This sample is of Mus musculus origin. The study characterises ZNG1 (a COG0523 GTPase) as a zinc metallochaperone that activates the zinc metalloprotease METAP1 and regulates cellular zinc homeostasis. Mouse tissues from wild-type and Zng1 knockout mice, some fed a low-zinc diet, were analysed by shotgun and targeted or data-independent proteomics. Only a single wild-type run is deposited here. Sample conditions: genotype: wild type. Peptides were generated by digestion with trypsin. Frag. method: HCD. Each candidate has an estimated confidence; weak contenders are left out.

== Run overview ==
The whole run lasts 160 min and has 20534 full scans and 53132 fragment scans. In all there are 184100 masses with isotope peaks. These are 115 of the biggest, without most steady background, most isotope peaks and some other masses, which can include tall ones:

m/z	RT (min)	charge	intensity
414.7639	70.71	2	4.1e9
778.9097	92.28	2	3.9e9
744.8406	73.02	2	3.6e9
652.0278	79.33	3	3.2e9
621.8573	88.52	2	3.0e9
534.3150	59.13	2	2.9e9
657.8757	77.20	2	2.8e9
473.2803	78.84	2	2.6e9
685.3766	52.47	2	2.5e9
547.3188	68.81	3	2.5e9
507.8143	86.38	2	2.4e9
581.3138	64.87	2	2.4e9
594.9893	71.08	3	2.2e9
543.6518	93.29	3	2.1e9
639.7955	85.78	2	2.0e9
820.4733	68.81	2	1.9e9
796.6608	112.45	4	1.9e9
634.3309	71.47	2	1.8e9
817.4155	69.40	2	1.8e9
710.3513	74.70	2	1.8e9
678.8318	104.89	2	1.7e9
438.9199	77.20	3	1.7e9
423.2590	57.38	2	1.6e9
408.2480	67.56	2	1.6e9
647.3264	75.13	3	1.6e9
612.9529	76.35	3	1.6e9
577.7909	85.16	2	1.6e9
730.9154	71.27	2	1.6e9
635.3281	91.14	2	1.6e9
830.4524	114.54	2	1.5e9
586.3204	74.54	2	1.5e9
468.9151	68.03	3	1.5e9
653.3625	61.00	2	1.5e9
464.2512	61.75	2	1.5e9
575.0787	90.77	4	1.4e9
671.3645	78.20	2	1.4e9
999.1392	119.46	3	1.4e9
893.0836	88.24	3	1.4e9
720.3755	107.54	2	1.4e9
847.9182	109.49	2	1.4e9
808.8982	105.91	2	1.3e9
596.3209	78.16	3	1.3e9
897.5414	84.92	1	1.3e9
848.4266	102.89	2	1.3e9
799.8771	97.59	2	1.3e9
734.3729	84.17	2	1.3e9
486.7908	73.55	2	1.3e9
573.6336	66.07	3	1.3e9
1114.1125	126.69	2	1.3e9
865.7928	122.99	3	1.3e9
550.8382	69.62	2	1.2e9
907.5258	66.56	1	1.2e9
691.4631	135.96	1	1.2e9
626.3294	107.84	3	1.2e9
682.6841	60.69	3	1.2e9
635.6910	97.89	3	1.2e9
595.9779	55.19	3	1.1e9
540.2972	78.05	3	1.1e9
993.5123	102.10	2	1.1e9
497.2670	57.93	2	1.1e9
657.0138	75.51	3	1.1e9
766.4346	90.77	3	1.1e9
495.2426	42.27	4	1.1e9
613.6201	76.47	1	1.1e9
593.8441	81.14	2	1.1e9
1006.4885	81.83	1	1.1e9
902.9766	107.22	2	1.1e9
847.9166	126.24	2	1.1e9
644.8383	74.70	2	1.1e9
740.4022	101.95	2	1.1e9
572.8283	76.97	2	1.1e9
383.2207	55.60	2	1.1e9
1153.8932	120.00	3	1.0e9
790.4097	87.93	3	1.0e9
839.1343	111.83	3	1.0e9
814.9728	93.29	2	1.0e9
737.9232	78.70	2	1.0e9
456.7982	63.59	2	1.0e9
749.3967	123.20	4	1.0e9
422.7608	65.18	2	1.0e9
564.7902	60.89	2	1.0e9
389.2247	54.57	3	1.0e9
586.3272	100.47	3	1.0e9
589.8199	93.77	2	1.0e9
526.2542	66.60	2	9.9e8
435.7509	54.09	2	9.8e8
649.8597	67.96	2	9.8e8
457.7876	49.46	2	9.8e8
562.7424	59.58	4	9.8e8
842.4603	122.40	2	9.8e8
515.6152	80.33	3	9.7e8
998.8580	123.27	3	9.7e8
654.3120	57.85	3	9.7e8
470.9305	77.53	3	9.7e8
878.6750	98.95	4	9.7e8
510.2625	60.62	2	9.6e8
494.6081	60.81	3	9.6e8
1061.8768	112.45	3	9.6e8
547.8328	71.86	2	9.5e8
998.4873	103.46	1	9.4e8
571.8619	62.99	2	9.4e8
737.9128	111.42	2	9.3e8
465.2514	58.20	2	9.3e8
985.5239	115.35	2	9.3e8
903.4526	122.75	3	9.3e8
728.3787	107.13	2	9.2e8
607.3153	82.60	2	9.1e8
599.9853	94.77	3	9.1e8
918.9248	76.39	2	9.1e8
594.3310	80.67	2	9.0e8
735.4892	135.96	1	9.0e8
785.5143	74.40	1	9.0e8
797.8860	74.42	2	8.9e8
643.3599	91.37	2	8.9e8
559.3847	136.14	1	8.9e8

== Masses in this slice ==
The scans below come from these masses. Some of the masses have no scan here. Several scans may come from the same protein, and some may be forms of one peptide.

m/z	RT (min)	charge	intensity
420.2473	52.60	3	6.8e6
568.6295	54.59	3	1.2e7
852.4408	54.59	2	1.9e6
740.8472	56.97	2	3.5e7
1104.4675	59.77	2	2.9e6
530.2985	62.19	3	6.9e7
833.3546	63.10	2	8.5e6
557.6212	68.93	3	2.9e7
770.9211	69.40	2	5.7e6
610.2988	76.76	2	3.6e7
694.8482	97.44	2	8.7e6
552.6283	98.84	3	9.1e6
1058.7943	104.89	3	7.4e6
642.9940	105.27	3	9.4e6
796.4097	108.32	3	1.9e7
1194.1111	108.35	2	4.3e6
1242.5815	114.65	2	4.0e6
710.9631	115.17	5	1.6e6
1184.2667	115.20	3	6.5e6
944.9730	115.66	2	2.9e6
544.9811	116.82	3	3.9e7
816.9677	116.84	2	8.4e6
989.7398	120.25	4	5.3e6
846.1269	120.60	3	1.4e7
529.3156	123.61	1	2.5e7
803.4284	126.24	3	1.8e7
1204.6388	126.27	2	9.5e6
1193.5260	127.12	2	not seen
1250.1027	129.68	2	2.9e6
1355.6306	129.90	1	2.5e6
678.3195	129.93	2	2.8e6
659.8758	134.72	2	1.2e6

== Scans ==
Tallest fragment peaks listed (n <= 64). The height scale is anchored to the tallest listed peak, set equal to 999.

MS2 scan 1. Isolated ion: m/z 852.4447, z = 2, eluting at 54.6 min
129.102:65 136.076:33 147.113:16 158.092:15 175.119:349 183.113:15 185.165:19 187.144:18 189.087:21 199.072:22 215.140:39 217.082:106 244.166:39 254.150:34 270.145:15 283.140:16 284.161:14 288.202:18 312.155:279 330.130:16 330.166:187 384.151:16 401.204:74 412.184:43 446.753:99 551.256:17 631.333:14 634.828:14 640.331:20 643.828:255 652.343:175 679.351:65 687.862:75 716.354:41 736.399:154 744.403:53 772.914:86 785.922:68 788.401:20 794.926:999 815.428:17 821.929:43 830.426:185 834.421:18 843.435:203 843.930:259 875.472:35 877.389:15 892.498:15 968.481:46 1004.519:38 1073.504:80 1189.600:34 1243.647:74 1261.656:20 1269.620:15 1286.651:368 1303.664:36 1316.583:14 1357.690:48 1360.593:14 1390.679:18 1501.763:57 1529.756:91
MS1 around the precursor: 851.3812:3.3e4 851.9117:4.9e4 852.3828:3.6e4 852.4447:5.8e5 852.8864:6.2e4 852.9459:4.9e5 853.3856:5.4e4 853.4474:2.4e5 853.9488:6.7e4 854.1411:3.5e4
Fragment assignments: y1+ +R at 175.119, y2+ +I at 288.202, y6+ at 736.399, y7+ +R at 892.498, y7++ at 446.753, y11+ at 1303.664, y11++ at 652.343, y12++ +A at 687.862, y13++ +L at 744.403, y14++ +T at 794.926, b2+ +DT at 217.082, b3+ +L at 330.166, b4+ +A at 401.204, b9+ at 968.481, b14+ at 1529.756, y1-NH3+ at 158.092, y7-NH3+ at 875.472, y8-NH3+ at 1004.519, y10-NH3+ at 1189.600, y11-NH3+ at 1286.651, y11-NH3++ at 643.828, y12-NH3+ at 1357.690, y12-NH3++ at 679.351, y14-H2O++ at 785.922, b2-H2O+ at 199.072, b3-H2O+ at 312.155, a2+ at 189.087, a14+ at 1501.763, parent-H2O++ at 843.435, parent-NH3++ at 843.930, internal-TL-CO at 187.144, internal-TL at 215.140, internal-PGQ at 283.140, internal-PGQE at 412.184, imm Y at 136.076
Proposed sequence: DTLAPGQERPYSTIR - almost certain
From: Proline-, glutamic acid- and leucine-rich protein 1 (Pelp1, Q9DBD5)

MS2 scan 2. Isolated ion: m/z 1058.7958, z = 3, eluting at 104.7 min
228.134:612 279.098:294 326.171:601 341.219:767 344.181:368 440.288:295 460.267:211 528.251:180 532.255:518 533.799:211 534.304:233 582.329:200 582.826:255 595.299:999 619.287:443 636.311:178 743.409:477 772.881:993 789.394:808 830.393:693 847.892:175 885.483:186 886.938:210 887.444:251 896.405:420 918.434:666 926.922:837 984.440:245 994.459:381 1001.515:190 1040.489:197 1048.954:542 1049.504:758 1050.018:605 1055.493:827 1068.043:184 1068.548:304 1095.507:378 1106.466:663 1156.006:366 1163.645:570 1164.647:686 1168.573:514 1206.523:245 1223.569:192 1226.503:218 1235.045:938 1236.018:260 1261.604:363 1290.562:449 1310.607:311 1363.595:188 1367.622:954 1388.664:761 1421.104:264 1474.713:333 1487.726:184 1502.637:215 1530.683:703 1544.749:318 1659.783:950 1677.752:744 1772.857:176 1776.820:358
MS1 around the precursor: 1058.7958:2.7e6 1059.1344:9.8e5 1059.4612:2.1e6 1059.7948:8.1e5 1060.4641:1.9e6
Fragment assignments: y4+ at 595.299, y6+ +WD at 896.405, y13++ at 847.892, y15++ +SA at 926.922, y16++ +D at 984.440, y17++ +E at 1048.954, y18++ +D at 1106.466, y19++ +V at 1156.006, y20++ +T at 1206.523, y21++ +G at 1235.045, y23++ +EQ at 1363.595, y24++ +D at 1421.104, y25++ +Y at 1502.637, b23++ at 1290.562, y13-NH3+ at 1677.752, y21-NH3++ at 1226.503
Proposed sequence: AVYDEQGTVDEDSAGLNQDRDWDAYWR - almost certain
From: DnaJ homolog subfamily C member 9 (Dnajc9, Q91WN1)

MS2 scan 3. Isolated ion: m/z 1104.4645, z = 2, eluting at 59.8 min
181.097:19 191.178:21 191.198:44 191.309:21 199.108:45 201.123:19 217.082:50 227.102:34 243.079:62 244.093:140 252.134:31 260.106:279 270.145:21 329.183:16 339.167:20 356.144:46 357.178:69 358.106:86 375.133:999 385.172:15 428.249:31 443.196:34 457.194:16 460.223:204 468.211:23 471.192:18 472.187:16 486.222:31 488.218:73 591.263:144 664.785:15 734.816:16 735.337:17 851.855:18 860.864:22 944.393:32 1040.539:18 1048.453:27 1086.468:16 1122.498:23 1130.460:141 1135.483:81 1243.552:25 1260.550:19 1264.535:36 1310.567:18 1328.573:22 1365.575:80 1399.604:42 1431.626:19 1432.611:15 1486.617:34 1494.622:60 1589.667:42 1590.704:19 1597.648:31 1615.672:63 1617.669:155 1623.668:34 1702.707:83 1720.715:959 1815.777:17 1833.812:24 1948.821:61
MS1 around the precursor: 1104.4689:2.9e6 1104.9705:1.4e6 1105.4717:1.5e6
Fragment assignments: y6+ at 591.263, y10+ at 1048.453, y11+ +S at 1135.483, y12+ +E at 1264.535, y13+ +T at 1365.575, y14+ +E at 1494.622, y15+ +E at 1623.668, y16+ +P at 1720.715, y16++ at 860.864, y17+ +I at 1833.812, y18+ +D at 1948.821, b2+ +MQ at 260.106, b3+ +D at 375.133, b4+ +I at 488.218, b8+ at 944.393, b14+ at 1617.669, b16+ +PT at 1815.777, y2-H2O+ at 217.082, y16-H2O+ at 1702.707, y16-H2O++ at 851.855, b2-NH3+ at 243.079, b3-NH3+ at 358.106, b4-NH3+ at 471.192, a4+ at 460.223, a14+ at 1589.667, internal-PT-H2O at 181.097, internal-PT at 199.108, internal-PE at 227.102, internal-QD at 244.093, internal-PTA-H2O at 252.134, internal-PTA at 270.145, internal-PEE at 356.144, internal-QDI at 357.178, internal-GEPT at 385.172, internal-PEET at 457.194, internal-PTASE at 486.222
Proposed sequence: MQDIPEETESRDGEPTASES - almost certain
From: Rho guanine nucleotide exchange factor 2 (Arhgef2, Q60875)

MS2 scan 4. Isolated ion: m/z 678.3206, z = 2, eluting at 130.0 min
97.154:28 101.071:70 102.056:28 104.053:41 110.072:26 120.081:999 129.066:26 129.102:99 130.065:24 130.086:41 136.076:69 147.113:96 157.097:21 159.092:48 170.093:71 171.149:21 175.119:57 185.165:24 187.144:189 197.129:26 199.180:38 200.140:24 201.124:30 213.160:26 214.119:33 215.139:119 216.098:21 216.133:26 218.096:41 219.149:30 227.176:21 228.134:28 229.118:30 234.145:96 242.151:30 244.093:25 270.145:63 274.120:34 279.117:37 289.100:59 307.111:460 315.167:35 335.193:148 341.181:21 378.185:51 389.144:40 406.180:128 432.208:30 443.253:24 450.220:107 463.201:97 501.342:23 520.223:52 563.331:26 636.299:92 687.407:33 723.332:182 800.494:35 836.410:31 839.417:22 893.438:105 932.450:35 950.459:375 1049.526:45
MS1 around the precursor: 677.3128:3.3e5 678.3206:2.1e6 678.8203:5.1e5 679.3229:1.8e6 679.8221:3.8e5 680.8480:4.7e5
Fragment assignments: y1+ +K at 147.113, y2+ +S at 234.145, y3+ +T at 335.193, y4+ +D at 450.220, y5+ +W at 636.299, y6+ +S at 723.332, y7+ +L at 836.410, y8+ +G at 893.438, y9+ +G at 950.459, y10+ +V at 1049.526, b2+ +[Formyl]-MF at 307.111, b3+ +V at 406.180, b4+ +G at 463.201, b5+ +G at 520.223, y1-H2O+ at 129.102, y1-NH3+ at 130.086, y2-H2O+ at 216.133, y4-H2O+ at 432.208, y9-H2O+ at 932.450, b2-H2O+ at 289.100, a2+ at 279.117, a3+ at 378.185, internal-VG at 157.097, internal-LS at 201.124, internal-VGG at 214.119, internal-GGL at 228.134, internal-SW at 274.120, internal-GGLS at 315.167, internal-SWD at 389.144, imm M at 104.053, imm F at 120.081, imm W at 159.092
Proposed sequence: [Formyl]-MFVGGLSWDTSK - highly likely
From: Heterogeneous nuclear ribonucleoprotein A/B (Hnrnpab, Q99020)

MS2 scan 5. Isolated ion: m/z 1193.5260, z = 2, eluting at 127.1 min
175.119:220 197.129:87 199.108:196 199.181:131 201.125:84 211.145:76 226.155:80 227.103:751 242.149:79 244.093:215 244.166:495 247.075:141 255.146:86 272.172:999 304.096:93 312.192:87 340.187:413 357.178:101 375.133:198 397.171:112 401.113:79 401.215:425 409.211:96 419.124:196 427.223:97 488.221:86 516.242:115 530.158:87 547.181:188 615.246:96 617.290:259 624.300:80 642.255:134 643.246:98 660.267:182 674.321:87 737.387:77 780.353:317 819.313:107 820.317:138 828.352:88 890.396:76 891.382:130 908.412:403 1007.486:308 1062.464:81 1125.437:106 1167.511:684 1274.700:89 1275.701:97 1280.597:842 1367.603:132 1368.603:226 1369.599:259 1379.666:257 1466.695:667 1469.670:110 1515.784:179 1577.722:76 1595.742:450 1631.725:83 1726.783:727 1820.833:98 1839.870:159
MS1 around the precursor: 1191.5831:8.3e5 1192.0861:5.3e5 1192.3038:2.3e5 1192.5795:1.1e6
Fragment assignments: y1+ +R at 175.119, y2+ +P at 272.172, y3+ +E at 401.215, y4+ +D at 516.242, y5+ +T at 617.290, y6+ +Y at 780.353, y7+ +Q at 908.412, y8+ +V at 1007.486, y9+ +C[Carbamidomethyl] at 1167.511, y10+ +L at 1280.597, y11+ +V at 1379.666, y12+ +S at 1466.695, y13+ +E at 1595.742, y14+ +M at 1726.783, y15+ +I at 1839.870, b3+ +GDM at 304.096, b4+ +D at 419.124, b5+ +Q at 547.181, b6+ +I at 660.267, y2-NH3+ at 255.146, y7-H2O+ at 890.396, y7-NH3+ at 891.382, y13-H2O+ at 1577.722, b4-H2O+ at 401.113, b5-NH3+ at 530.158, b6-H2O+ at 642.255, b6-NH3+ at 643.246, internal-EP-CO at 199.108, internal-EP at 227.103, internal-QI at 242.149, internal-DQ at 244.093, internal-DM at 247.075, internal-DQI at 357.178, internal-MDQ at 375.133, internal-MDQI at 488.221
Proposed sequence: GDMDQIMESVLC[Carbamidomethyl]VQYTDEPR - almost certain
From: DnaJ homolog subfamily C member 9 (Dnajc9, Q91WN1)

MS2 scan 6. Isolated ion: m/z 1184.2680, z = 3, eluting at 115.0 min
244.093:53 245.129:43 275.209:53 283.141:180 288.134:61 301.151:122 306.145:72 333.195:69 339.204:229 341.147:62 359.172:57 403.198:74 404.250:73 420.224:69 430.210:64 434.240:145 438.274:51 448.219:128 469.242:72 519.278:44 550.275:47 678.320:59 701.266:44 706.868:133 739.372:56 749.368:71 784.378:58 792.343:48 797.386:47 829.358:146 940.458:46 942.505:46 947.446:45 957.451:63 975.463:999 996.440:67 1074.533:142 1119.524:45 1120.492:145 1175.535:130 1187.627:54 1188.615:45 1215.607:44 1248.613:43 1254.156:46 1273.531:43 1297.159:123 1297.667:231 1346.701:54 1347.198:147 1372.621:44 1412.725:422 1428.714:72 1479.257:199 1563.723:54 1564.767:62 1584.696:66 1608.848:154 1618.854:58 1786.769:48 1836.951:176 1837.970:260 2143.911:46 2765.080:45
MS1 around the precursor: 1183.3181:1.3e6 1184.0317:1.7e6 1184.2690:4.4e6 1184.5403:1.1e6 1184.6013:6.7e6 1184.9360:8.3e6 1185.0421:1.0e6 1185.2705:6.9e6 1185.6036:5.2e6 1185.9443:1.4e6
Fragment assignments: y2+ +KK at 275.209, y3+ +E at 404.250, y4+ +D at 519.278, y6+ +TE at 749.368, y8+ +PE at 975.463, y9+ +V at 1074.533, y10+ +L at 1187.627, y12+ +PQ at 1412.725, y12++ at 706.868, y14+ +PV at 1608.848, y16+ +PM at 1836.951, y23++ at 1297.159, y24++ +V at 1346.701, b4+ at 301.151, b5+ +F at 448.219, y8-H2O+ at 957.451, y11-H2O+ at 1297.667, b4-H2O+ at 283.141, b5-H2O+ at 430.210, b7-H2O+ at 678.320, b9-H2O+ at 940.458, a5+ at 420.224, internal-SAF-H2O at 288.134, internal-SAF at 306.145, internal-PQL at 339.204, internal-VPQL at 438.274, internal-PETEDE at 701.266, y24++ isotope at 1347.198, y16+ isotope at 1837.970
Proposed sequence: AASAFFTYVSLNQEGKPMPVPQLVPETEDEKK - highly likely
From: Cytosolic acyl coenzyme A thioester hydrolase (Acot7, Q91V12)

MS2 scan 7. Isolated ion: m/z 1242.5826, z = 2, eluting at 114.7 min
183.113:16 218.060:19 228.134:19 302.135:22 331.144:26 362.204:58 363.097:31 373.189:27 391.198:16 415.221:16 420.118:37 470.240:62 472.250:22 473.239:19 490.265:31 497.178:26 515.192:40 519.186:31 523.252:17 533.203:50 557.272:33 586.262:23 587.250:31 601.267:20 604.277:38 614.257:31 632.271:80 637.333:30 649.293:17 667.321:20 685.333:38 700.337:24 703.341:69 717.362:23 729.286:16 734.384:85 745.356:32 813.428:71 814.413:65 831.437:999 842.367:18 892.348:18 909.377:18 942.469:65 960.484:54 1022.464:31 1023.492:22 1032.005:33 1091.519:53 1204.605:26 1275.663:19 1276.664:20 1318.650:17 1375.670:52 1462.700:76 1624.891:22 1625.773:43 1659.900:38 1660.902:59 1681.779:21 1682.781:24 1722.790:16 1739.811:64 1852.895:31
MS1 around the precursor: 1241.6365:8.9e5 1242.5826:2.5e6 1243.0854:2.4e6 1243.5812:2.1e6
Fragment assignments: y3+ +SQK at 362.204, y4+ +Q at 490.265, y5+ +F at 637.333, y6+ +P at 734.384, y7+ +P at 831.437, y8+ +E at 960.484, y9+ +M at 1091.519, y10+ +L at 1204.605, y11+ +N at 1318.650, y12+ +G at 1375.670, y13+ +S at 1462.700, y14+ +Y at 1625.773, y15+ +N at 1739.811, y16+ +I at 1852.895, b3+ +LGC[Carbamidomethyl] at 331.144, b5+ +SD at 533.203, b6+ +V at 632.271, b7+ +I at 745.356, b9+ +NY at 1022.464, y4-H2O+ at 472.250, y4-NH3+ at 473.239, y6-NH3+ at 717.362, y7-H2O+ at 813.428, y7-NH3+ at 814.413, y8-H2O+ at 942.469, y15-NH3+ at 1722.790, b5-H2O+ at 515.192, b6-H2O+ at 614.257, b8-NH3+ at 842.367, a6+ at 604.277, internal-GC[Carbamidomethyl] at 218.060, internal-IN at 228.134, internal-SDV at 302.135, internal-C[Carbamidomethyl]SD at 363.097, internal-PFQ at 373.189, internal-INY at 391.198, internal-SDVI at 415.221, internal-GC[Carbamidomethyl]SD at 420.118, internal-PPFQ at 470.240, internal-PPFQS at 557.272, internal-PPFQSQ at 685.333
Proposed sequence: LGC[Carbamidomethyl]SDVINYSGNLMEPPFQSQK - almost certain
From: Thioredoxin domain-containing protein 9 (Txndc9, Q9CQ79)

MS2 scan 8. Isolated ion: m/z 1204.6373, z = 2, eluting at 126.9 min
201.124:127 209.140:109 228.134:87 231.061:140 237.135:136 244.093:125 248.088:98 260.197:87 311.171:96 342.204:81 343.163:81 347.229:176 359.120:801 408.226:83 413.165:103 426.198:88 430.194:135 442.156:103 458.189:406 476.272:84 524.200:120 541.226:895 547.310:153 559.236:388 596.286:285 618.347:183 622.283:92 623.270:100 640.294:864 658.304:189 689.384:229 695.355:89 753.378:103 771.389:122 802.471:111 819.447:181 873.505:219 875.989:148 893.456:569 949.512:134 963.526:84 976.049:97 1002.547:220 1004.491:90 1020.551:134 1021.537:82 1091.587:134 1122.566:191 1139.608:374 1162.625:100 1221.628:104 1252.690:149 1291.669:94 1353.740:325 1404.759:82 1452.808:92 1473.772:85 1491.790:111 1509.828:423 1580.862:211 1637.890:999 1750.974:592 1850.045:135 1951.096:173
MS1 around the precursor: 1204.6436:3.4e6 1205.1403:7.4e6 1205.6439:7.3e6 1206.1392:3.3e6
Fragment assignments: y2+ +LK at 260.197, y3+ +S at 347.229, y4+ +E at 476.272, y5+ +A at 547.310, y6+ +A at 618.347, y7+ +A at 689.384, y8+ +L at 802.471, y9+ +A at 873.505, y10+ +E at 1002.547, y11+ +H at 1139.608, y12+ +L at 1252.690, y13+ +T at 1353.740, y14+ +V at 1452.808, y15+ +G at 1509.828, y16+ +A at 1580.862, y17+ +G at 1637.890, y17++ at 819.447, y18+ +I at 1750.974, y18++ at 875.989, y19+ +V at 1850.045, y20+ +T at 1951.096, y20++ at 976.049, b2+ +DD at 231.061, b3+ +Q at 359.120, b4+ +V at 458.189, b5+ +T at 559.236, b6+ +V at 658.304, b7+ +I at 771.389, b5-H2O+ at 541.226, b6-H2O+ at 640.294, b7-H2O+ at 753.378, b14-NH3++ at 695.355, a4+ at 430.194, internal-VT at 201.124, internal-QV at 228.134, internal-DQ at 244.093, internal-DQV at 343.163
Proposed sequence: DDQVTVIGAGVTLHEALAAAESLK - almost certain
From: Transketolase (Tkt, P40142)

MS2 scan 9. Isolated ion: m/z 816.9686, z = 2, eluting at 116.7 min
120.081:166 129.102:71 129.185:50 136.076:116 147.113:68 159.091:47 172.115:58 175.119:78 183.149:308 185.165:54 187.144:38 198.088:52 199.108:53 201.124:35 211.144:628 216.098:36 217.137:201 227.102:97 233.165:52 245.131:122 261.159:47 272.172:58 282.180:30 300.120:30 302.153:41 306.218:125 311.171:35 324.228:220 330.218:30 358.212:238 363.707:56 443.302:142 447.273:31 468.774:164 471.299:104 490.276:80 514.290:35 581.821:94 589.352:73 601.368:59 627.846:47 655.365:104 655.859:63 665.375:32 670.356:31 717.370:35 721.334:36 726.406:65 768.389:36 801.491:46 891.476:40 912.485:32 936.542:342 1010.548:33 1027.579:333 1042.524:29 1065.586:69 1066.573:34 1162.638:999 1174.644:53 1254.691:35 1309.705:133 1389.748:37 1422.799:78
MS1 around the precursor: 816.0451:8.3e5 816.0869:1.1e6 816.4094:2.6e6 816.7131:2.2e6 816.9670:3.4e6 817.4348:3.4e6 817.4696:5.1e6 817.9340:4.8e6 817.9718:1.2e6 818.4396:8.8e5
Fragment assignments: y1+ +R at 175.119, y2+ +P at 272.172, y4+ +FA at 490.276, y5+ +V at 589.352, y6+ +H at 726.406, y8+ +PL at 936.542, y8++ at 468.774, y9+ +E at 1065.586, y10+ +P at 1162.638, y10++ at 581.821, y11+ +F at 1309.705, y12+ +L at 1422.799, b2+ +LP at 211.144, b3+ +L at 324.228, b4+ +F at 471.299, b3-H2O+ at 306.218, a2+ at 183.149, a4+ at 443.302, internal-PE-CO at 199.108, internal-PE at 227.102, internal-LF-CO at 233.165, internal-LF at 261.159, internal-PLF at 358.212, internal-PLHV at 447.273, internal-PLHVFA at 665.375, imm F at 120.081
Proposed sequence: LPLFPEPLHVFAPR - almost certain
From: DNA (cytosine-5)-methyltransferase 1 (Dnmt1, P13864)
Likely co-fragmented peptide: MLGSAFPETVNNLLK, charge 2, m/z 817.44; its peaks: y1+ at 147.113, b2+ at 245.131, b3+ at 302.153, y5+ at 601.368, y9+ at 1027.579, y10+ at 1174.644

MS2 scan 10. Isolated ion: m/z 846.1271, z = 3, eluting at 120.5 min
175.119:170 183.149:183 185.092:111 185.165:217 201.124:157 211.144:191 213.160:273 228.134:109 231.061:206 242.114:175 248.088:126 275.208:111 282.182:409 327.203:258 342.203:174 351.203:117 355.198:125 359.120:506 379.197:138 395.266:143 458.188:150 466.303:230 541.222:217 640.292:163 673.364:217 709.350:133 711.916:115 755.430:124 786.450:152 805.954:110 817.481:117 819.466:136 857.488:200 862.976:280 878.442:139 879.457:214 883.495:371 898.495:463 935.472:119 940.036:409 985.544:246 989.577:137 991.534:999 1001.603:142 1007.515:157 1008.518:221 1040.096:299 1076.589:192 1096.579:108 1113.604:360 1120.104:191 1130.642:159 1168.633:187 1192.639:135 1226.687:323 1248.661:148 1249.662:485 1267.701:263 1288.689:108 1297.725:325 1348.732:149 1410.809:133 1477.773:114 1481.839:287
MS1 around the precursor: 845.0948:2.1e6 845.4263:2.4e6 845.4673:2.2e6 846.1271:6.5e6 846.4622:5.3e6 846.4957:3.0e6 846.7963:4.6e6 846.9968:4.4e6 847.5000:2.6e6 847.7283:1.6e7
Compared with scan 8, this peptide measures about 128.10 Da heavier. Shared peaks include scan 8's b2+, b3+ and b4+. Moved by the same mass: scan 8's y7+ to 817.481 (y8+ here), y9+ to 1001.603 (y10+ here), y10+ to 1130.642 (y11+ here), y11+ to 1267.701 (y12+ here), y13+ to 1481.839 (y14+ here).
Fragment assignments: y2+ +KK at 275.208, y8+ at 817.481, y10+ +AL at 1001.603, y11+ +E at 1130.642, y12+ +H at 1267.701, y14+ +TL at 1481.839, y16++ +GV at 819.466, y18++ +GA at 883.495, y19++ +I at 940.036, y20++ +V at 989.577, y21++ +T at 1040.096, b2+ +DD at 231.061, b3+ +Q at 359.120, b4+ +V at 458.188, b5-H2O+ at 541.222, b6-H2O+ at 640.292, internal-AGV at 228.134, internal-ALAA at 327.203
Proposed sequence: DDQVTVIGAGVTLHEALAAAESLKK - almost certain
From: Transketolase (Tkt, P40142)

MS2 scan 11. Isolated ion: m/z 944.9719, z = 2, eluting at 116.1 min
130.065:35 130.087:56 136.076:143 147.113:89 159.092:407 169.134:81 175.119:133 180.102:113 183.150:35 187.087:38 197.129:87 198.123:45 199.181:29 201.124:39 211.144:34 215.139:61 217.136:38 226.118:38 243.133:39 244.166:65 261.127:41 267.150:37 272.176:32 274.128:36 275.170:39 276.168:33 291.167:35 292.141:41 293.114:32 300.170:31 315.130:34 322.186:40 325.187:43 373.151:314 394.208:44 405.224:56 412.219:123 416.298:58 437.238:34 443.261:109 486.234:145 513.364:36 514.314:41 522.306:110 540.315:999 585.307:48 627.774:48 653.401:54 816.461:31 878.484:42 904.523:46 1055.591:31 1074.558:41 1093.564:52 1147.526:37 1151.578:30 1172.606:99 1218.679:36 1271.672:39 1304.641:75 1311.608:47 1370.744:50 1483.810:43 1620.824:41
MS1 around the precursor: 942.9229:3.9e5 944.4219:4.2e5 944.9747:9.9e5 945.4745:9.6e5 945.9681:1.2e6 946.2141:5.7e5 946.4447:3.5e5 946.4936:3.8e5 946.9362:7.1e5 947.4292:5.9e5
Fragment assignments: y1+ +K at 147.113, y3+ +GA at 275.170, y5+ +PA at 443.261, y6+ +P at 540.315, y7+ +I at 653.401, y8+ +Y at 816.461, y10+ +EE at 1074.558, y12+ +TE at 1304.641, b3+ +DAW at 373.151, b4+ +L at 486.234, b5+ +V at 585.307, y1-NH3+ at 130.087, y2-NH3+ at 201.124, internal-IP-CO at 183.150, internal-IP at 211.144, internal-PAG at 226.118, internal-WL-CO at 272.176, internal-EY at 293.114, internal-WL at 300.170, internal-PPAGA at 394.208, imm Y at 136.076, imm W at 159.092
Proposed sequence: DAWLVTEEEYIPPAGAK - almost certain
From: Proteasome adapter and scaffold protein ECM29 (Ecpas, Q6PDI5)

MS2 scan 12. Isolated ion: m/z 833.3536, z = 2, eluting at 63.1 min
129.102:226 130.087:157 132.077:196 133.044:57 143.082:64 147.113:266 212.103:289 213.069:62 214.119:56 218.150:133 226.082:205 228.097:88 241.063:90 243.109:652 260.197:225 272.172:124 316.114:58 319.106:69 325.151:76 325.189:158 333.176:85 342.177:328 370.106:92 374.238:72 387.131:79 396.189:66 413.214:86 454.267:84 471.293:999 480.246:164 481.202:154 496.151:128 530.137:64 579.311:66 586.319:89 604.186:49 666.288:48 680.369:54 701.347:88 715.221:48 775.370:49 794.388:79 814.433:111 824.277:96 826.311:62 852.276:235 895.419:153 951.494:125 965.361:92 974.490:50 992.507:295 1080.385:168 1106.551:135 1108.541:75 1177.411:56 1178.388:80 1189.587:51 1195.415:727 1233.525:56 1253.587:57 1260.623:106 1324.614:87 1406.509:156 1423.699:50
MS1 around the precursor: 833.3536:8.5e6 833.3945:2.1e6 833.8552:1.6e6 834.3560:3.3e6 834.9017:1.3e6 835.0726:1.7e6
Fragment assignments: y1+ +K at 147.113, y2+ +L at 260.197, y3+ +N at 374.238, y4+ +P at 471.293, y5+ +D at 586.319, y6+ +D at 701.347, y7+ +L at 814.433, y8+ +H at 951.494, b2+ +C[Pyro-carbamidomethyl]P at 241.063, b3+ +E at 370.106, b4+ +C[Carbamidomethyl] at 530.137, b6+ +GQ at 715.221, b7+ +H at 852.276, b8+ +L at 965.361, b9+ +D at 1080.385, b10+ +D at 1195.415, b12+ +PN at 1406.509, y1-H2O+ at 129.102, y1-NH3+ at 130.087, y4-NH3+ at 454.267, b10-H2O+ at 1177.411, b10-NH3+ at 1178.388, a2+ at 213.069, a7+ at 824.277, internal-PN at 212.103, internal-PNL at 325.189, internal-PEC[Carbamidomethyl] at 387.131, internal-HLDD at 481.202, imm C(cam) at 133.044
Proposed sequence: C[Pyro-carbamidomethyl]PEC[Carbamidomethyl]GQHLDDPNLK - more likely than not
From: DNA (cytosine-5)-methyltransferase 1 (Dnmt1, P13864), if the peptide is right

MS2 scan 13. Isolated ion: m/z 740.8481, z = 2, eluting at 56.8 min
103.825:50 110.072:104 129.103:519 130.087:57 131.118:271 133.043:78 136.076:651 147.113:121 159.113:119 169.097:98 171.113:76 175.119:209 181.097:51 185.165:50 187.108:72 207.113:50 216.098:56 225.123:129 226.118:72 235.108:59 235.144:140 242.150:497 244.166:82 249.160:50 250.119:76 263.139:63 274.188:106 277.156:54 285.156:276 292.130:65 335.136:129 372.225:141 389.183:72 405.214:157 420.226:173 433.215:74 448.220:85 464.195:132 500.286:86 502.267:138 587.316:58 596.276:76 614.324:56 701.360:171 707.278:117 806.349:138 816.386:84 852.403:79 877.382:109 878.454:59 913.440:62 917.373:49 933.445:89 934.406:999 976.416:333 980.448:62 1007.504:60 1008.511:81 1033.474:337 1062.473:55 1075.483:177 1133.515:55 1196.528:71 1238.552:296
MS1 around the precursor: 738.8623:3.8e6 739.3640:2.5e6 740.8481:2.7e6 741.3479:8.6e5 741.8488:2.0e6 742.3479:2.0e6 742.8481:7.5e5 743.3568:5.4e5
Fragment assignments: y1+ +R at 175.119, y3+ +C[Carbamidomethyl]E at 464.195, y5+ +QD at 707.278, y6+ +V at 806.349, y7+ +A at 877.382, y8+ +G at 934.406, y9+ +V at 1033.474, y10+ +Y at 1196.528, b2+ +LG at 171.113, b3+ +N at 285.156, b4+ +Y at 448.220, y8-NH3+ at 917.373, a4+ at 420.226, internal-GNY at 335.136, imm C(cam) at 133.043, imm Y at 136.076
Proposed sequence: LGNYVGAVQDC[Carbamidomethyl]ER - almost certain
From: Small glutamine-rich tetratricopeptide repeat-containing protein alpha (Sgta, Q8BJU0)

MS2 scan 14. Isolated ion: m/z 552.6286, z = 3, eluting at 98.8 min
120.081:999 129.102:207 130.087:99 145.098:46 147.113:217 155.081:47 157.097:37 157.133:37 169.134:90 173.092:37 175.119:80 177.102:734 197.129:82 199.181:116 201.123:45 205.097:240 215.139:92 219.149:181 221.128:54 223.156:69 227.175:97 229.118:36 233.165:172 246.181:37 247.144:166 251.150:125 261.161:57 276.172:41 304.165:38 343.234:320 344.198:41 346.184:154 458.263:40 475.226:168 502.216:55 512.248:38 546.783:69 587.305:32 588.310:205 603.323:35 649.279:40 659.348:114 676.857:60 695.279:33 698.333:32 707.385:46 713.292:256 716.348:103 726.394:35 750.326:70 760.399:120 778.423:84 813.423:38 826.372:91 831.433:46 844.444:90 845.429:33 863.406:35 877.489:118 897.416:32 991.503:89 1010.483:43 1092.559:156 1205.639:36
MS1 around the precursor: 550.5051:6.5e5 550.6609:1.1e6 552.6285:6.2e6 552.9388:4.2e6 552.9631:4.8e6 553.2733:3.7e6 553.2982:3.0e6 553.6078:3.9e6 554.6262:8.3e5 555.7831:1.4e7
Fragment assignments: y1+ +K at 147.113, y2+ +V at 246.181, y3+ +P at 343.234, y4+ +D at 458.263, y5+ +E at 587.305, y6+ +E at 716.348, y7+ +K at 844.444, y8+ +F at 991.503, y9+ +T at 1092.559, y9++ at 546.783, y10+ +I at 1205.639, y10++ at 603.323, y11++ +F at 676.857, y12++ +V at 726.394, b2+ +GF at 205.097, b3+ +V at 304.165, y1-H2O+ at 129.102, y1-NH3+ at 130.087, y6-H2O+ at 698.333, a2+ at 177.102, a3+ at 276.172, internal-PV-CO at 169.134, internal-PV at 197.129, internal-IT at 215.139, internal-FV-CO at 219.149, internal-FI-CO at 233.165, internal-FV at 247.144, internal-FI at 261.161, internal-KEED at 502.216, imm F at 120.081
Proposed sequence: GFVFITFKEEDPVK - almost certain
From: Heterogeneous nuclear ribonucleoprotein A/B (Hnrnpab, Q99020)
Likely co-fragmented peptide: HLTMDDLATALEGNR, charge 3, m/z 552.94; its peaks: y1+ at 175.119, b2+ at 251.150, y3+ at 346.184, y4+ at 475.226, y5+ at 588.310, y6+ at 659.348, b6+ at 713.292, y7+ at 760.399, b7+ at 826.372, y8+ at 831.433, b8+ at 897.416

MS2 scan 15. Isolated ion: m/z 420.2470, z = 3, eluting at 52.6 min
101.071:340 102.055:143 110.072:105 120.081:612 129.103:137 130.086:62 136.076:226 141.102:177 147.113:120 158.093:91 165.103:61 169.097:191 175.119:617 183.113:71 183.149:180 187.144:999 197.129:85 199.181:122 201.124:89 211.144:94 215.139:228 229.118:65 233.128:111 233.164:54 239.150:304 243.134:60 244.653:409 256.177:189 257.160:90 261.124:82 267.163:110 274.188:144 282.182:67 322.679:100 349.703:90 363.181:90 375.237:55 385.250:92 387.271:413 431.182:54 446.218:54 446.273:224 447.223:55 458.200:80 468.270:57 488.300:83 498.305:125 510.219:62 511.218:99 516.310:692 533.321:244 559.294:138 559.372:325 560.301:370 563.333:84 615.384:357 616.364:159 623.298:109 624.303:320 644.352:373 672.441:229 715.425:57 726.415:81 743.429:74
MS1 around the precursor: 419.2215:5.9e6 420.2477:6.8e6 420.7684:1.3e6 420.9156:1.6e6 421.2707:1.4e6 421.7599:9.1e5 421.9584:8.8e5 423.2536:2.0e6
Fragment assignments: y1+ +R at 175.119, y2+ +V at 274.188, y3+ +L at 387.271, y4+ +E at 516.310, y5+ +V at 615.384, b2+ +VR at 256.177, b5+ +PYQ at 644.352, b5++ at 322.679, y1-NH3+ at 158.093, y2-NH3+ at 257.160, y4-H2O+ at 498.305, y6-NH3+ at 726.415, b2-NH3+ at 239.150, b2-NH3++ at 120.081, imm Q at 101.071, imm E at 102.055, imm Y at 136.076
Proposed sequence: VRPYQVELVR - almost certain
From: Elongator complex protein 3 (Elp3, Q9CZX0)

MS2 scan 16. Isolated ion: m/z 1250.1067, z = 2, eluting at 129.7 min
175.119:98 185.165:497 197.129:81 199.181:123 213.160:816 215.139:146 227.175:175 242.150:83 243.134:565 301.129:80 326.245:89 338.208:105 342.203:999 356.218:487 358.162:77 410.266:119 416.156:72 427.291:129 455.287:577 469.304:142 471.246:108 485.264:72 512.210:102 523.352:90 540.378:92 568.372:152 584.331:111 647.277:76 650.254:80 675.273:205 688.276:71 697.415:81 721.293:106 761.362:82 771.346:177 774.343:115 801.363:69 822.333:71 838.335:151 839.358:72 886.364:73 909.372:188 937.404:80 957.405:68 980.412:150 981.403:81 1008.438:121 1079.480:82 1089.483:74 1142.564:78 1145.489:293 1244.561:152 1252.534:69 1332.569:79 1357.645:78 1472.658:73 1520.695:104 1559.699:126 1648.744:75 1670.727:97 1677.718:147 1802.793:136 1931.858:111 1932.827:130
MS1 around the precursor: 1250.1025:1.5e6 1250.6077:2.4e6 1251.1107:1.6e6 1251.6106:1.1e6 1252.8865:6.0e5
Fragment assignments: y6+ at 771.346, y8+ +AD at 957.405, y10+ +ST at 1145.489, y11+ +V at 1244.561, y12+ +I at 1357.645, y13+ +D at 1472.658, y14+ +S at 1559.699, y16+ +DQ at 1802.793, b2+ +VL at 213.160, b3+ +E at 342.203, b4+ +L at 455.287, b5+ +L at 568.372, b6+ +E at 697.415, b10+ at 1142.564, y15-NH3+ at 1670.727, a2+ at 185.165, a4+ at 427.291, a5+ at 540.378, internal-LL-CO at 199.181, internal-LE-CO at 215.139, internal-LL at 227.175, internal-LE at 243.134, internal-HY at 301.129, internal-LEL-H2O at 338.208, internal-LEL at 356.218, internal-LED at 358.162, internal-DHY at 416.156, internal-LELL at 469.304, internal-LLED at 471.246, internal-ELLE at 485.264
Proposed sequence: VLELLEDQSDIVSTADHYYAAF - almost certain
From: CST complex subunit STN1 (Stn1, Q8K2X3)

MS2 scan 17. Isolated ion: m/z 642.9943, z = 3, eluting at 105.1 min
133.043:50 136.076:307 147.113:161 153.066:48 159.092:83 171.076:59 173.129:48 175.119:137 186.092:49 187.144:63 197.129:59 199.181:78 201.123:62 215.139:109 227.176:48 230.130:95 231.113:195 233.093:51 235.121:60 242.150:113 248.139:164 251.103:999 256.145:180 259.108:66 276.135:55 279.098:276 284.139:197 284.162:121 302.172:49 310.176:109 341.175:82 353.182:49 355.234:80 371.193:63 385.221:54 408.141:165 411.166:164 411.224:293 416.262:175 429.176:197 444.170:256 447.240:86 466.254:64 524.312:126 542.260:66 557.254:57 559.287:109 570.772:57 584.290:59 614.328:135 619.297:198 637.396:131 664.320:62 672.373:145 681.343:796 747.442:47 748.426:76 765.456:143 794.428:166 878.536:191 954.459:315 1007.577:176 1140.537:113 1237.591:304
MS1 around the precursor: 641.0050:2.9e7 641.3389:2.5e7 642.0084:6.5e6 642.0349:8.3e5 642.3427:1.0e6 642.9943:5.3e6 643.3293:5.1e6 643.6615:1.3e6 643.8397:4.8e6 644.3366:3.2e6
Fragment assignments: y1+ +R at 175.119, y5+ at 584.290, y6+ +P at 681.343, y6++ at 341.175, y7+ +L at 794.428, y8+ +C[Carbamidomethyl] at 954.459, y9+ +W at 1140.537, y9++ at 570.772, y10+ +P at 1237.591, y10++ at 619.297, b2+ +QF at 276.135, y5-NH3++ at 284.139, y6-NH3+ at 664.320, b2-NH3+ at 259.108, b5-H2O+ at 559.287, b6-H2O+ at 672.373, a2+ at 248.139, internal-STL-H2O at 284.162, internal-STL at 302.172, internal-PWC[Carbamidomethyl] at 444.170, internal-IPWC[Carbamidomethyl] at 557.254, imm C(cam) at 133.043, imm W at 159.092
Proposed sequence: QFSTLIPWC[Carbamidomethyl]LPHTGNR - almost certain
From: DNA (cytosine-5)-methyltransferase 1 (Dnmt1, P13864)

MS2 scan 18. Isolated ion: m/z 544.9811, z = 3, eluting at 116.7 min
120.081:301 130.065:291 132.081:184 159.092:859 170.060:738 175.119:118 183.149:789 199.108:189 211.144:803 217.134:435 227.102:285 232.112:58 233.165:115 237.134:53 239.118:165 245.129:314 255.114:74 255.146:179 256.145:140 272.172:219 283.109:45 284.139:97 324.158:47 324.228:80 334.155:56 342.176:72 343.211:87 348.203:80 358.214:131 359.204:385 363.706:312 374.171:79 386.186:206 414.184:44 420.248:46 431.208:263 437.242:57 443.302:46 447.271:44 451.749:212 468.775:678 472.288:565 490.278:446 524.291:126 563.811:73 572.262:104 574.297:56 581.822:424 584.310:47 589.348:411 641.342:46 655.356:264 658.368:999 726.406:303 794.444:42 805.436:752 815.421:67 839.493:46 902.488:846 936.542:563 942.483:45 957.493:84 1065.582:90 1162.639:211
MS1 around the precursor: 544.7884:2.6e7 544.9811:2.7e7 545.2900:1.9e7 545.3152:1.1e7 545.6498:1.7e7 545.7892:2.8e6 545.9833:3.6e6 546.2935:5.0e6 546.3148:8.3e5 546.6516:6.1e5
Same neutral mass as scan 9, in a different charge state and at about the same time. The peaks in common include scan 9's y4+, y5+, y6+, y8+, y8++, y9+, y10+ and y10++.
Fragment assignments: y1+ +R at 175.119, y2+ +P at 272.172, y3+ +A at 343.211, y4+ +F at 490.278, y5+ +V at 589.348, y6+ +H at 726.406, y6++ at 363.706, y7+ +L at 839.493, y7++ at 420.248, y8+ +P at 936.542, y8++ at 468.775, y9+ +E at 1065.582, y10+ +P at 1162.639, y10++ at 581.822, y11++ +F at 655.356, y11+++ at 437.242, b2+ +LP at 211.144, b3+ +L at 324.228, b7+ at 794.444, y2-NH3+ at 255.146, y9-H2O++ at 524.291, a2+ at 183.149, internal-PE-CO at 199.108, internal-FP-CO at 217.134, internal-PE at 227.102, internal-HV at 237.134, internal-FP at 245.129, internal-PEP at 324.158, internal-PLH at 348.203, internal-PLF at 358.214, internal-FPE at 374.171, internal-PLHV at 447.271, internal-PEPLH at 574.297, internal-PLFPE at 584.310, imm F at 120.081
Proposed sequence: LPLFPEPLHVFAPR - almost certain
From: DNA (cytosine-5)-methyltransferase 1 (Dnmt1, P13864)

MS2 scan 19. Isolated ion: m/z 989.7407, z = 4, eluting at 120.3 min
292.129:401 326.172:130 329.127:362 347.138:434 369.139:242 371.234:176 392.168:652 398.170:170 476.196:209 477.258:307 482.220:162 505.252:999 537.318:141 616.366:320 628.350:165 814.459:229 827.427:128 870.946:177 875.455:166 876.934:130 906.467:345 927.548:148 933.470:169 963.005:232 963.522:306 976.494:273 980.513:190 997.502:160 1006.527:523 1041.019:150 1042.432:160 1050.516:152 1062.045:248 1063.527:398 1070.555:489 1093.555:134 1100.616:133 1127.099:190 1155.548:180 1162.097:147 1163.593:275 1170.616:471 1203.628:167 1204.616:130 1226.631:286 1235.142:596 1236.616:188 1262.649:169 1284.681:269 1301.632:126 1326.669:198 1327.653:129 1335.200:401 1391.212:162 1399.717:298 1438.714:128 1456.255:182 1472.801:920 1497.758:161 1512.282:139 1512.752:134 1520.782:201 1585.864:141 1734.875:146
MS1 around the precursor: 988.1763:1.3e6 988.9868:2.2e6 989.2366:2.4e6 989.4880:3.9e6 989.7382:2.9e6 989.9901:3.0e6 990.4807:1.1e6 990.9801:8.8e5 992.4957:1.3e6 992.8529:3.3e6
Fragment assignments: y5+ at 616.366, y8+ +GSD at 875.455, y9+ +T at 976.494, y10+ +S at 1063.527, y12+ +TH at 1301.632, y14+ +PV at 1497.758, y15++ +R at 827.427, y16++ +S at 870.946, y17++ +A at 906.467, y18++ +L at 963.005, y19++ +S at 1006.527, y20++ +Q at 1070.555, y21++ +L at 1127.099, y22++ +S at 1170.616, y23++ +E at 1235.142, y24++ +V at 1284.681, y25++ +T at 1335.200, y26++ +E at 1399.717, y26+++ at 933.470, y27++ +L at 1456.255, y28++ +E at 1520.782, b3+ +MQS at 347.138, b8+ at 1042.432, b23++ at 1326.669, y3-H2O+ at 371.234, y20-NH3++ at 1062.045, y22-NH3++ at 1162.097, y23-NH3++ at 1226.631, y26-NH3++ at 1391.212, y28-NH3++ at 1512.282, b3-H2O+ at 329.127, b4-H2O+ at 476.196, internal-YQ at 292.129, internal-SFY at 398.170
Proposed sequence: MQSFYQQELETVESLQSLASRPVTHSTGSDQVELK via the M+3 peak - almost certain
From: CST complex subunit STN1 (Stn1, Q8K2X3)

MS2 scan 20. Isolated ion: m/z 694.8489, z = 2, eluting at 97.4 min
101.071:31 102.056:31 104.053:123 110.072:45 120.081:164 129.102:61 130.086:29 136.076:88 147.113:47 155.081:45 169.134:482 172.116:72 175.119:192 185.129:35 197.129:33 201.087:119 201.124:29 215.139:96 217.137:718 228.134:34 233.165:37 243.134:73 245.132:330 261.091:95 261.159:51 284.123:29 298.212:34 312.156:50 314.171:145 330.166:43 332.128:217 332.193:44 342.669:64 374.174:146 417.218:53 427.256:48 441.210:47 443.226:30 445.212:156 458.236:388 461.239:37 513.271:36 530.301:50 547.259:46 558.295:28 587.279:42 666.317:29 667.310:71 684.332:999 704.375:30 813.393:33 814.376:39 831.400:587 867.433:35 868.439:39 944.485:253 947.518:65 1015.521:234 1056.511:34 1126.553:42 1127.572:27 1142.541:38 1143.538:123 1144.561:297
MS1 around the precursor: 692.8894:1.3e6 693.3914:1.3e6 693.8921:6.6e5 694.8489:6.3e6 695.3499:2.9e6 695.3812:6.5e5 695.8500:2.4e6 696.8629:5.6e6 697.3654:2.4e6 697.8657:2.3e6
Fragment assignments: y1+ +R at 175.119, y4+ +GPE at 458.236, y5+ +E at 587.279, y6+ +P at 684.332, y6++ at 342.669, y7+ +F at 831.400, y8+ +L at 944.485, y9+ +A at 1015.521, y10+ +E at 1144.561, b2+ +LM at 245.132, b3+ +E at 374.174, b4+ +A at 445.212, b5+ +L at 558.295, y4-NH3+ at 441.210, y6-H2O+ at 666.317, y6-NH3+ at 667.310, y7-H2O+ at 813.393, y7-NH3+ at 814.376, y10-H2O+ at 1126.553, a2+ at 217.137, a4+ at 417.218, a5+ at 530.301, internal-GP at 155.081, internal-AL at 185.129, internal-EA at 201.087, internal-LF-CO at 233.165, internal-ME at 261.091, internal-LF at 261.159, internal-PEG at 284.123, internal-EAL at 314.171, internal-MEA at 332.128, internal-EALF at 461.239, imm E at 102.056, imm M at 104.053, imm F at 120.081
Proposed sequence: LMEALFPEGPER - almost certain
From: Rho guanine nucleotide exchange factor 2 (Arhgef2, Q60875)

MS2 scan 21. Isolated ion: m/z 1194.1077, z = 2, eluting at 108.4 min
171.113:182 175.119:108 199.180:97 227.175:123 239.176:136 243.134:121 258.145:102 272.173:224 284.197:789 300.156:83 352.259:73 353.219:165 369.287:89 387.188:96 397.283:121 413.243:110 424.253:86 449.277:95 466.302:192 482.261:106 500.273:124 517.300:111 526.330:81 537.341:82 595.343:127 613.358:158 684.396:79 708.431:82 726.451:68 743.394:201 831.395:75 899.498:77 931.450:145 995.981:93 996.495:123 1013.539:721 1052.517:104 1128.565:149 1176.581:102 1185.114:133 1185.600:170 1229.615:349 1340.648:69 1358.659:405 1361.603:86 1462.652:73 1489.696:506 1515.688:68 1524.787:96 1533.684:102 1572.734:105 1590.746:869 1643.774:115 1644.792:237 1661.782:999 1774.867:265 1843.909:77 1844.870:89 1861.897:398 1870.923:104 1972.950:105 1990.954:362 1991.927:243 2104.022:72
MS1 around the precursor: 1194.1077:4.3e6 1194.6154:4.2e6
Fragment assignments: y4+ at 517.300, y6+ +PE at 743.394, y7+ +R at 899.498, y8+ +N at 1013.539, y9+ +D at 1128.565, y10+ +T at 1229.615, y11+ +E at 1358.659, y12+ +M at 1489.696, y13+ +T at 1590.746, y14+ +A at 1661.782, y14++ at 831.395, y15+ +L at 1774.867, y16+ +S at 1861.897, y16++ at 931.450, y17+ +E at 1990.954, y17++ at 995.981, y18+ +I at 2104.022, y18++ at 1052.517, b2+ +GL at 171.113, b3+ +L at 284.197, b4+ +I at 397.283, b6+ +ES at 613.358, b17+ at 1870.923, y2-H2O+ at 258.145, y3-NH3+ at 387.188, y4-NH3+ at 500.273, y11-H2O+ at 1340.648, y13-H2O+ at 1572.734, y14-H2O+ at 1643.774, y16-NH3+ at 1844.870, b6-H2O+ at 595.343, b7-H2O+ at 708.431, a4+ at 369.287, parent-H2O++ at 1185.114, parent-NH3++ at 1185.600, internal-LL-CO at 199.180, internal-LL at 227.175, internal-IE at 243.134
Proposed sequence: GLLIESLATMETDNRPELQEK - almost certain
From: Proteasome adapter and scaffold protein ECM29 (Ecpas, Q6PDI5)

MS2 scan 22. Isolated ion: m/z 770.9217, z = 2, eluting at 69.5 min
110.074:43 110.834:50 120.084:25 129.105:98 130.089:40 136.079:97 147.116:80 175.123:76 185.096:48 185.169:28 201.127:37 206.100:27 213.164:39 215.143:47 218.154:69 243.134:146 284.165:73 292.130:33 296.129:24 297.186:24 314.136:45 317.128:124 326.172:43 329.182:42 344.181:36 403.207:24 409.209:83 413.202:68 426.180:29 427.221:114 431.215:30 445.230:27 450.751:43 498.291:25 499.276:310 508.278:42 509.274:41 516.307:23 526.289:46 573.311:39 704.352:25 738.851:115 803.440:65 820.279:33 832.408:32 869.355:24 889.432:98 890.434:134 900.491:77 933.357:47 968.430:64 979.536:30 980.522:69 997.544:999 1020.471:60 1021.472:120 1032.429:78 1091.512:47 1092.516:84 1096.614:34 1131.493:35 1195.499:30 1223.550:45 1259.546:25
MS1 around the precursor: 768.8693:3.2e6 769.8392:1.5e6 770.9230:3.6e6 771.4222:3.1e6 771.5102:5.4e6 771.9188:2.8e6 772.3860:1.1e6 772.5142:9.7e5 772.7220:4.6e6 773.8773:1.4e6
Fragment assignments: y7+ at 803.440, y8+ +P at 900.491, y8++ at 450.751, y9+ +P at 997.544, y9++ at 499.276, y10+ +V at 1096.614, b2+ +IE at 243.134, b3+ +T at 344.181, b4+ +T at 445.230, y9-H2O+ at 979.536, y9-NH3+ at 980.522, b3-H2O+ at 326.172, b4-H2O+ at 427.221, b5-H2O+ at 526.289, internal-TIN at 329.182, internal-ETTV at 431.215
Proposed sequence: IETTVPPSTINVNR - highly likely
From: DNA (cytosine-5)-methyltransferase 1 (Dnmt1, P13864)
Likely co-fragmented peptide: MGQMAMGGAMGINNR, charge 2, m/z 769.84; its peaks: b3+ at 317.128, y3+ at 403.207, y5+ at 573.311, y6+ at 704.352, y8+ at 832.408, y9+ at 889.432, y10+ at 1020.471, y11+ at 1091.512

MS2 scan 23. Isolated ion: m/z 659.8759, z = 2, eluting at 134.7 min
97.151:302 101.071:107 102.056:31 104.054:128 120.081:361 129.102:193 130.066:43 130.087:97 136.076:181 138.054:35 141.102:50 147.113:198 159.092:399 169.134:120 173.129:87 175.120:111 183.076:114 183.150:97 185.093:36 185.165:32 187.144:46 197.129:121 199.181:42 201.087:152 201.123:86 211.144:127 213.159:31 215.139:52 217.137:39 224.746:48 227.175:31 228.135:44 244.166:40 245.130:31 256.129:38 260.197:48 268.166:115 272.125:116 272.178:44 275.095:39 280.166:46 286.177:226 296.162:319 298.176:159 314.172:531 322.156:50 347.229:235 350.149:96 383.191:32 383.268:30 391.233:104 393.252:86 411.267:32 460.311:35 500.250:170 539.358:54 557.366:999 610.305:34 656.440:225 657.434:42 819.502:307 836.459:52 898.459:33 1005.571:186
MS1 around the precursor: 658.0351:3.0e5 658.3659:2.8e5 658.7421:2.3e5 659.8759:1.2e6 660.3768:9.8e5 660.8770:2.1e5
Fragment assignments: y1+ +K at 147.113, y2+ +L at 260.197, y3+ +S at 347.229, y4+ +L at 460.311, y5+ +P at 557.366, y6+ +V at 656.440, y7+ +Y at 819.502, y8+ +W at 1005.571, b2+ +[Formyl]-AT at 201.087, b3+ +L at 314.172, b4+ +W at 500.250, y1-H2O+ at 129.102, y1-NH3+ at 130.087, y5-H2O+ at 539.358, b2-H2O+ at 183.076, b3-H2O+ at 296.162, a3+ at 286.177, internal-VP-CO at 169.134, internal-LS-CO at 173.129, internal-PL-CO at 183.150, internal-TL-CO at 187.144, internal-VP at 197.129, internal-LS at 201.123, internal-PL at 211.144, internal-TL at 215.139, internal-PLS-H2O at 280.166, internal-PLS at 298.176, internal-WY-CO at 322.156, internal-WY at 350.149, imm Y at 136.076, imm W at 159.092
Proposed sequence: [Formyl]-ATLWYVPLSLK - highly likely
From: Cytosolic acyl coenzyme A thioester hydrolase (Acot7, Q91V12)

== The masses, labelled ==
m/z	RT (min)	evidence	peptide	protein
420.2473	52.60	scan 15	VRPYQVELVR	Elp3
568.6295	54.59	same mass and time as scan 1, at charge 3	DTLAPGQERPYSTIR	Pelp1
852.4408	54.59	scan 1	DTLAPGQERPYSTIR	Pelp1
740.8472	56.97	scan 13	LGNYVGAVQDC[Carbamidomethyl]ER	Sgta
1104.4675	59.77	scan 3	MQDIPEETESRDGEPTASES	Arhgef2
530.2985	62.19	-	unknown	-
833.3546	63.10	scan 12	C[Pyro-carbamidomethyl]PEC[Carbamidomethyl]GQHLDDPNLK (uncertain)	Dnmt1, if the peptide is right
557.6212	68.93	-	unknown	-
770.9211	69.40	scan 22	IETTVPPSTINVNR	Dnmt1
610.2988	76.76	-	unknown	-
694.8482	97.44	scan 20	LMEALFPEGPER	Arhgef2
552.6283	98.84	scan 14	GFVFITFKEEDPVK	Hnrnpab
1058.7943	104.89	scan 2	AVYDEQGTVDEDSAGLNQDRDWDAYWR	Dnajc9
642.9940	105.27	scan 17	QFSTLIPWC[Carbamidomethyl]LPHTGNR	Dnmt1
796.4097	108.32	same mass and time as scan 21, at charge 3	GLLIESLATMETDNRPELQEK	Ecpas
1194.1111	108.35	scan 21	GLLIESLATMETDNRPELQEK	Ecpas
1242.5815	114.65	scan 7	LGC[Carbamidomethyl]SDVINYSGNLMEPPFQSQK	Txndc9
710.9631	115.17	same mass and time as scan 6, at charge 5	AASAFFTYVSLNQEGKPMPVPQLVPETEDEKK	Acot7
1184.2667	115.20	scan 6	AASAFFTYVSLNQEGKPMPVPQLVPETEDEKK	Acot7
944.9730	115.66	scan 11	DAWLVTEEEYIPPAGAK	Ecpas
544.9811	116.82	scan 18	LPLFPEPLHVFAPR	Dnmt1
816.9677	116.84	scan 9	LPLFPEPLHVFAPR	Dnmt1
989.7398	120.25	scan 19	MQSFYQQELETVESLQSLASRPVTHSTGSDQVELK via the M+3 peak	Stn1
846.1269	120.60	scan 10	DDQVTVIGAGVTLHEALAAAESLKK	Tkt
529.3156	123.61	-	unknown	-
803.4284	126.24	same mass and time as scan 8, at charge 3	DDQVTVIGAGVTLHEALAAAESLK	Tkt
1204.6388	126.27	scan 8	DDQVTVIGAGVTLHEALAAAESLK	Tkt
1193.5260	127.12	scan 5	GDMDQIMESVLC[Carbamidomethyl]VQYTDEPR	Dnajc9
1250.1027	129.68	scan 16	VLELLEDQSDIVSTADHYYAAF	Stn1
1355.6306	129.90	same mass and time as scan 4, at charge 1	[Formyl]-MFVGGLSWDTSK	Hnrnpab
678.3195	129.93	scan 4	[Formyl]-MFVGGLSWDTSK	Hnrnpab
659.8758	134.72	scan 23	[Formyl]-ATLWYVPLSLK	Acot7

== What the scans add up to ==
- Scans 2 and 5: 2 peptides of DnaJ homolog subfamily C member 9 (Dnajc9, Q91WN1). These scans cover residues 76-102 and 139-158 of its 259 residues.
- Scans 3 and 20: 2 peptides of Rho guanine nucleotide exchange factor 2 (Arhgef2, Q60875). These scans cover residues 761-772 and 966-985 of its 985 residues.
- Scans 4 and 14: 2 peptides of Heterogeneous nuclear ribonucleoprotein A/B (Hnrnpab, Q99020). These scans cover residues 77-88 and 201-214 of its 285 residues.
- Scans 6 and 23: 2 peptides of Cytosolic acyl coenzyme A thioester hydrolase (Acot7, Q91V12). These scans cover residues 159-169 and 326-357 of its 381 residues.
- Scans 8 and 10: 2 peptides of Transketolase (Tkt, P40142). These scans cover residues 500-524 of its 623 residues.
- Scans 9, 17, 18 and 22: 3 peptides of DNA (cytosine-5)-methyltransferase 1 (Dnmt1, P13864). These scans cover residues 537-550, 1327-1340 and 1493-1508 of its 1620 residues. Scan 12 may belong here too.
- Scans 11 and 21: 2 peptides of Proteasome adapter and scaffold protein ECM29 (Ecpas, Q6PDI5). These scans cover residues 913-929 and 1808-1828 of its 1840 residues.
- Scans 16 and 19: 2 peptides of CST complex subunit STN1 (Stn1, Q8K2X3). These scans cover residues 231-265 and 357-378 of its 378 residues.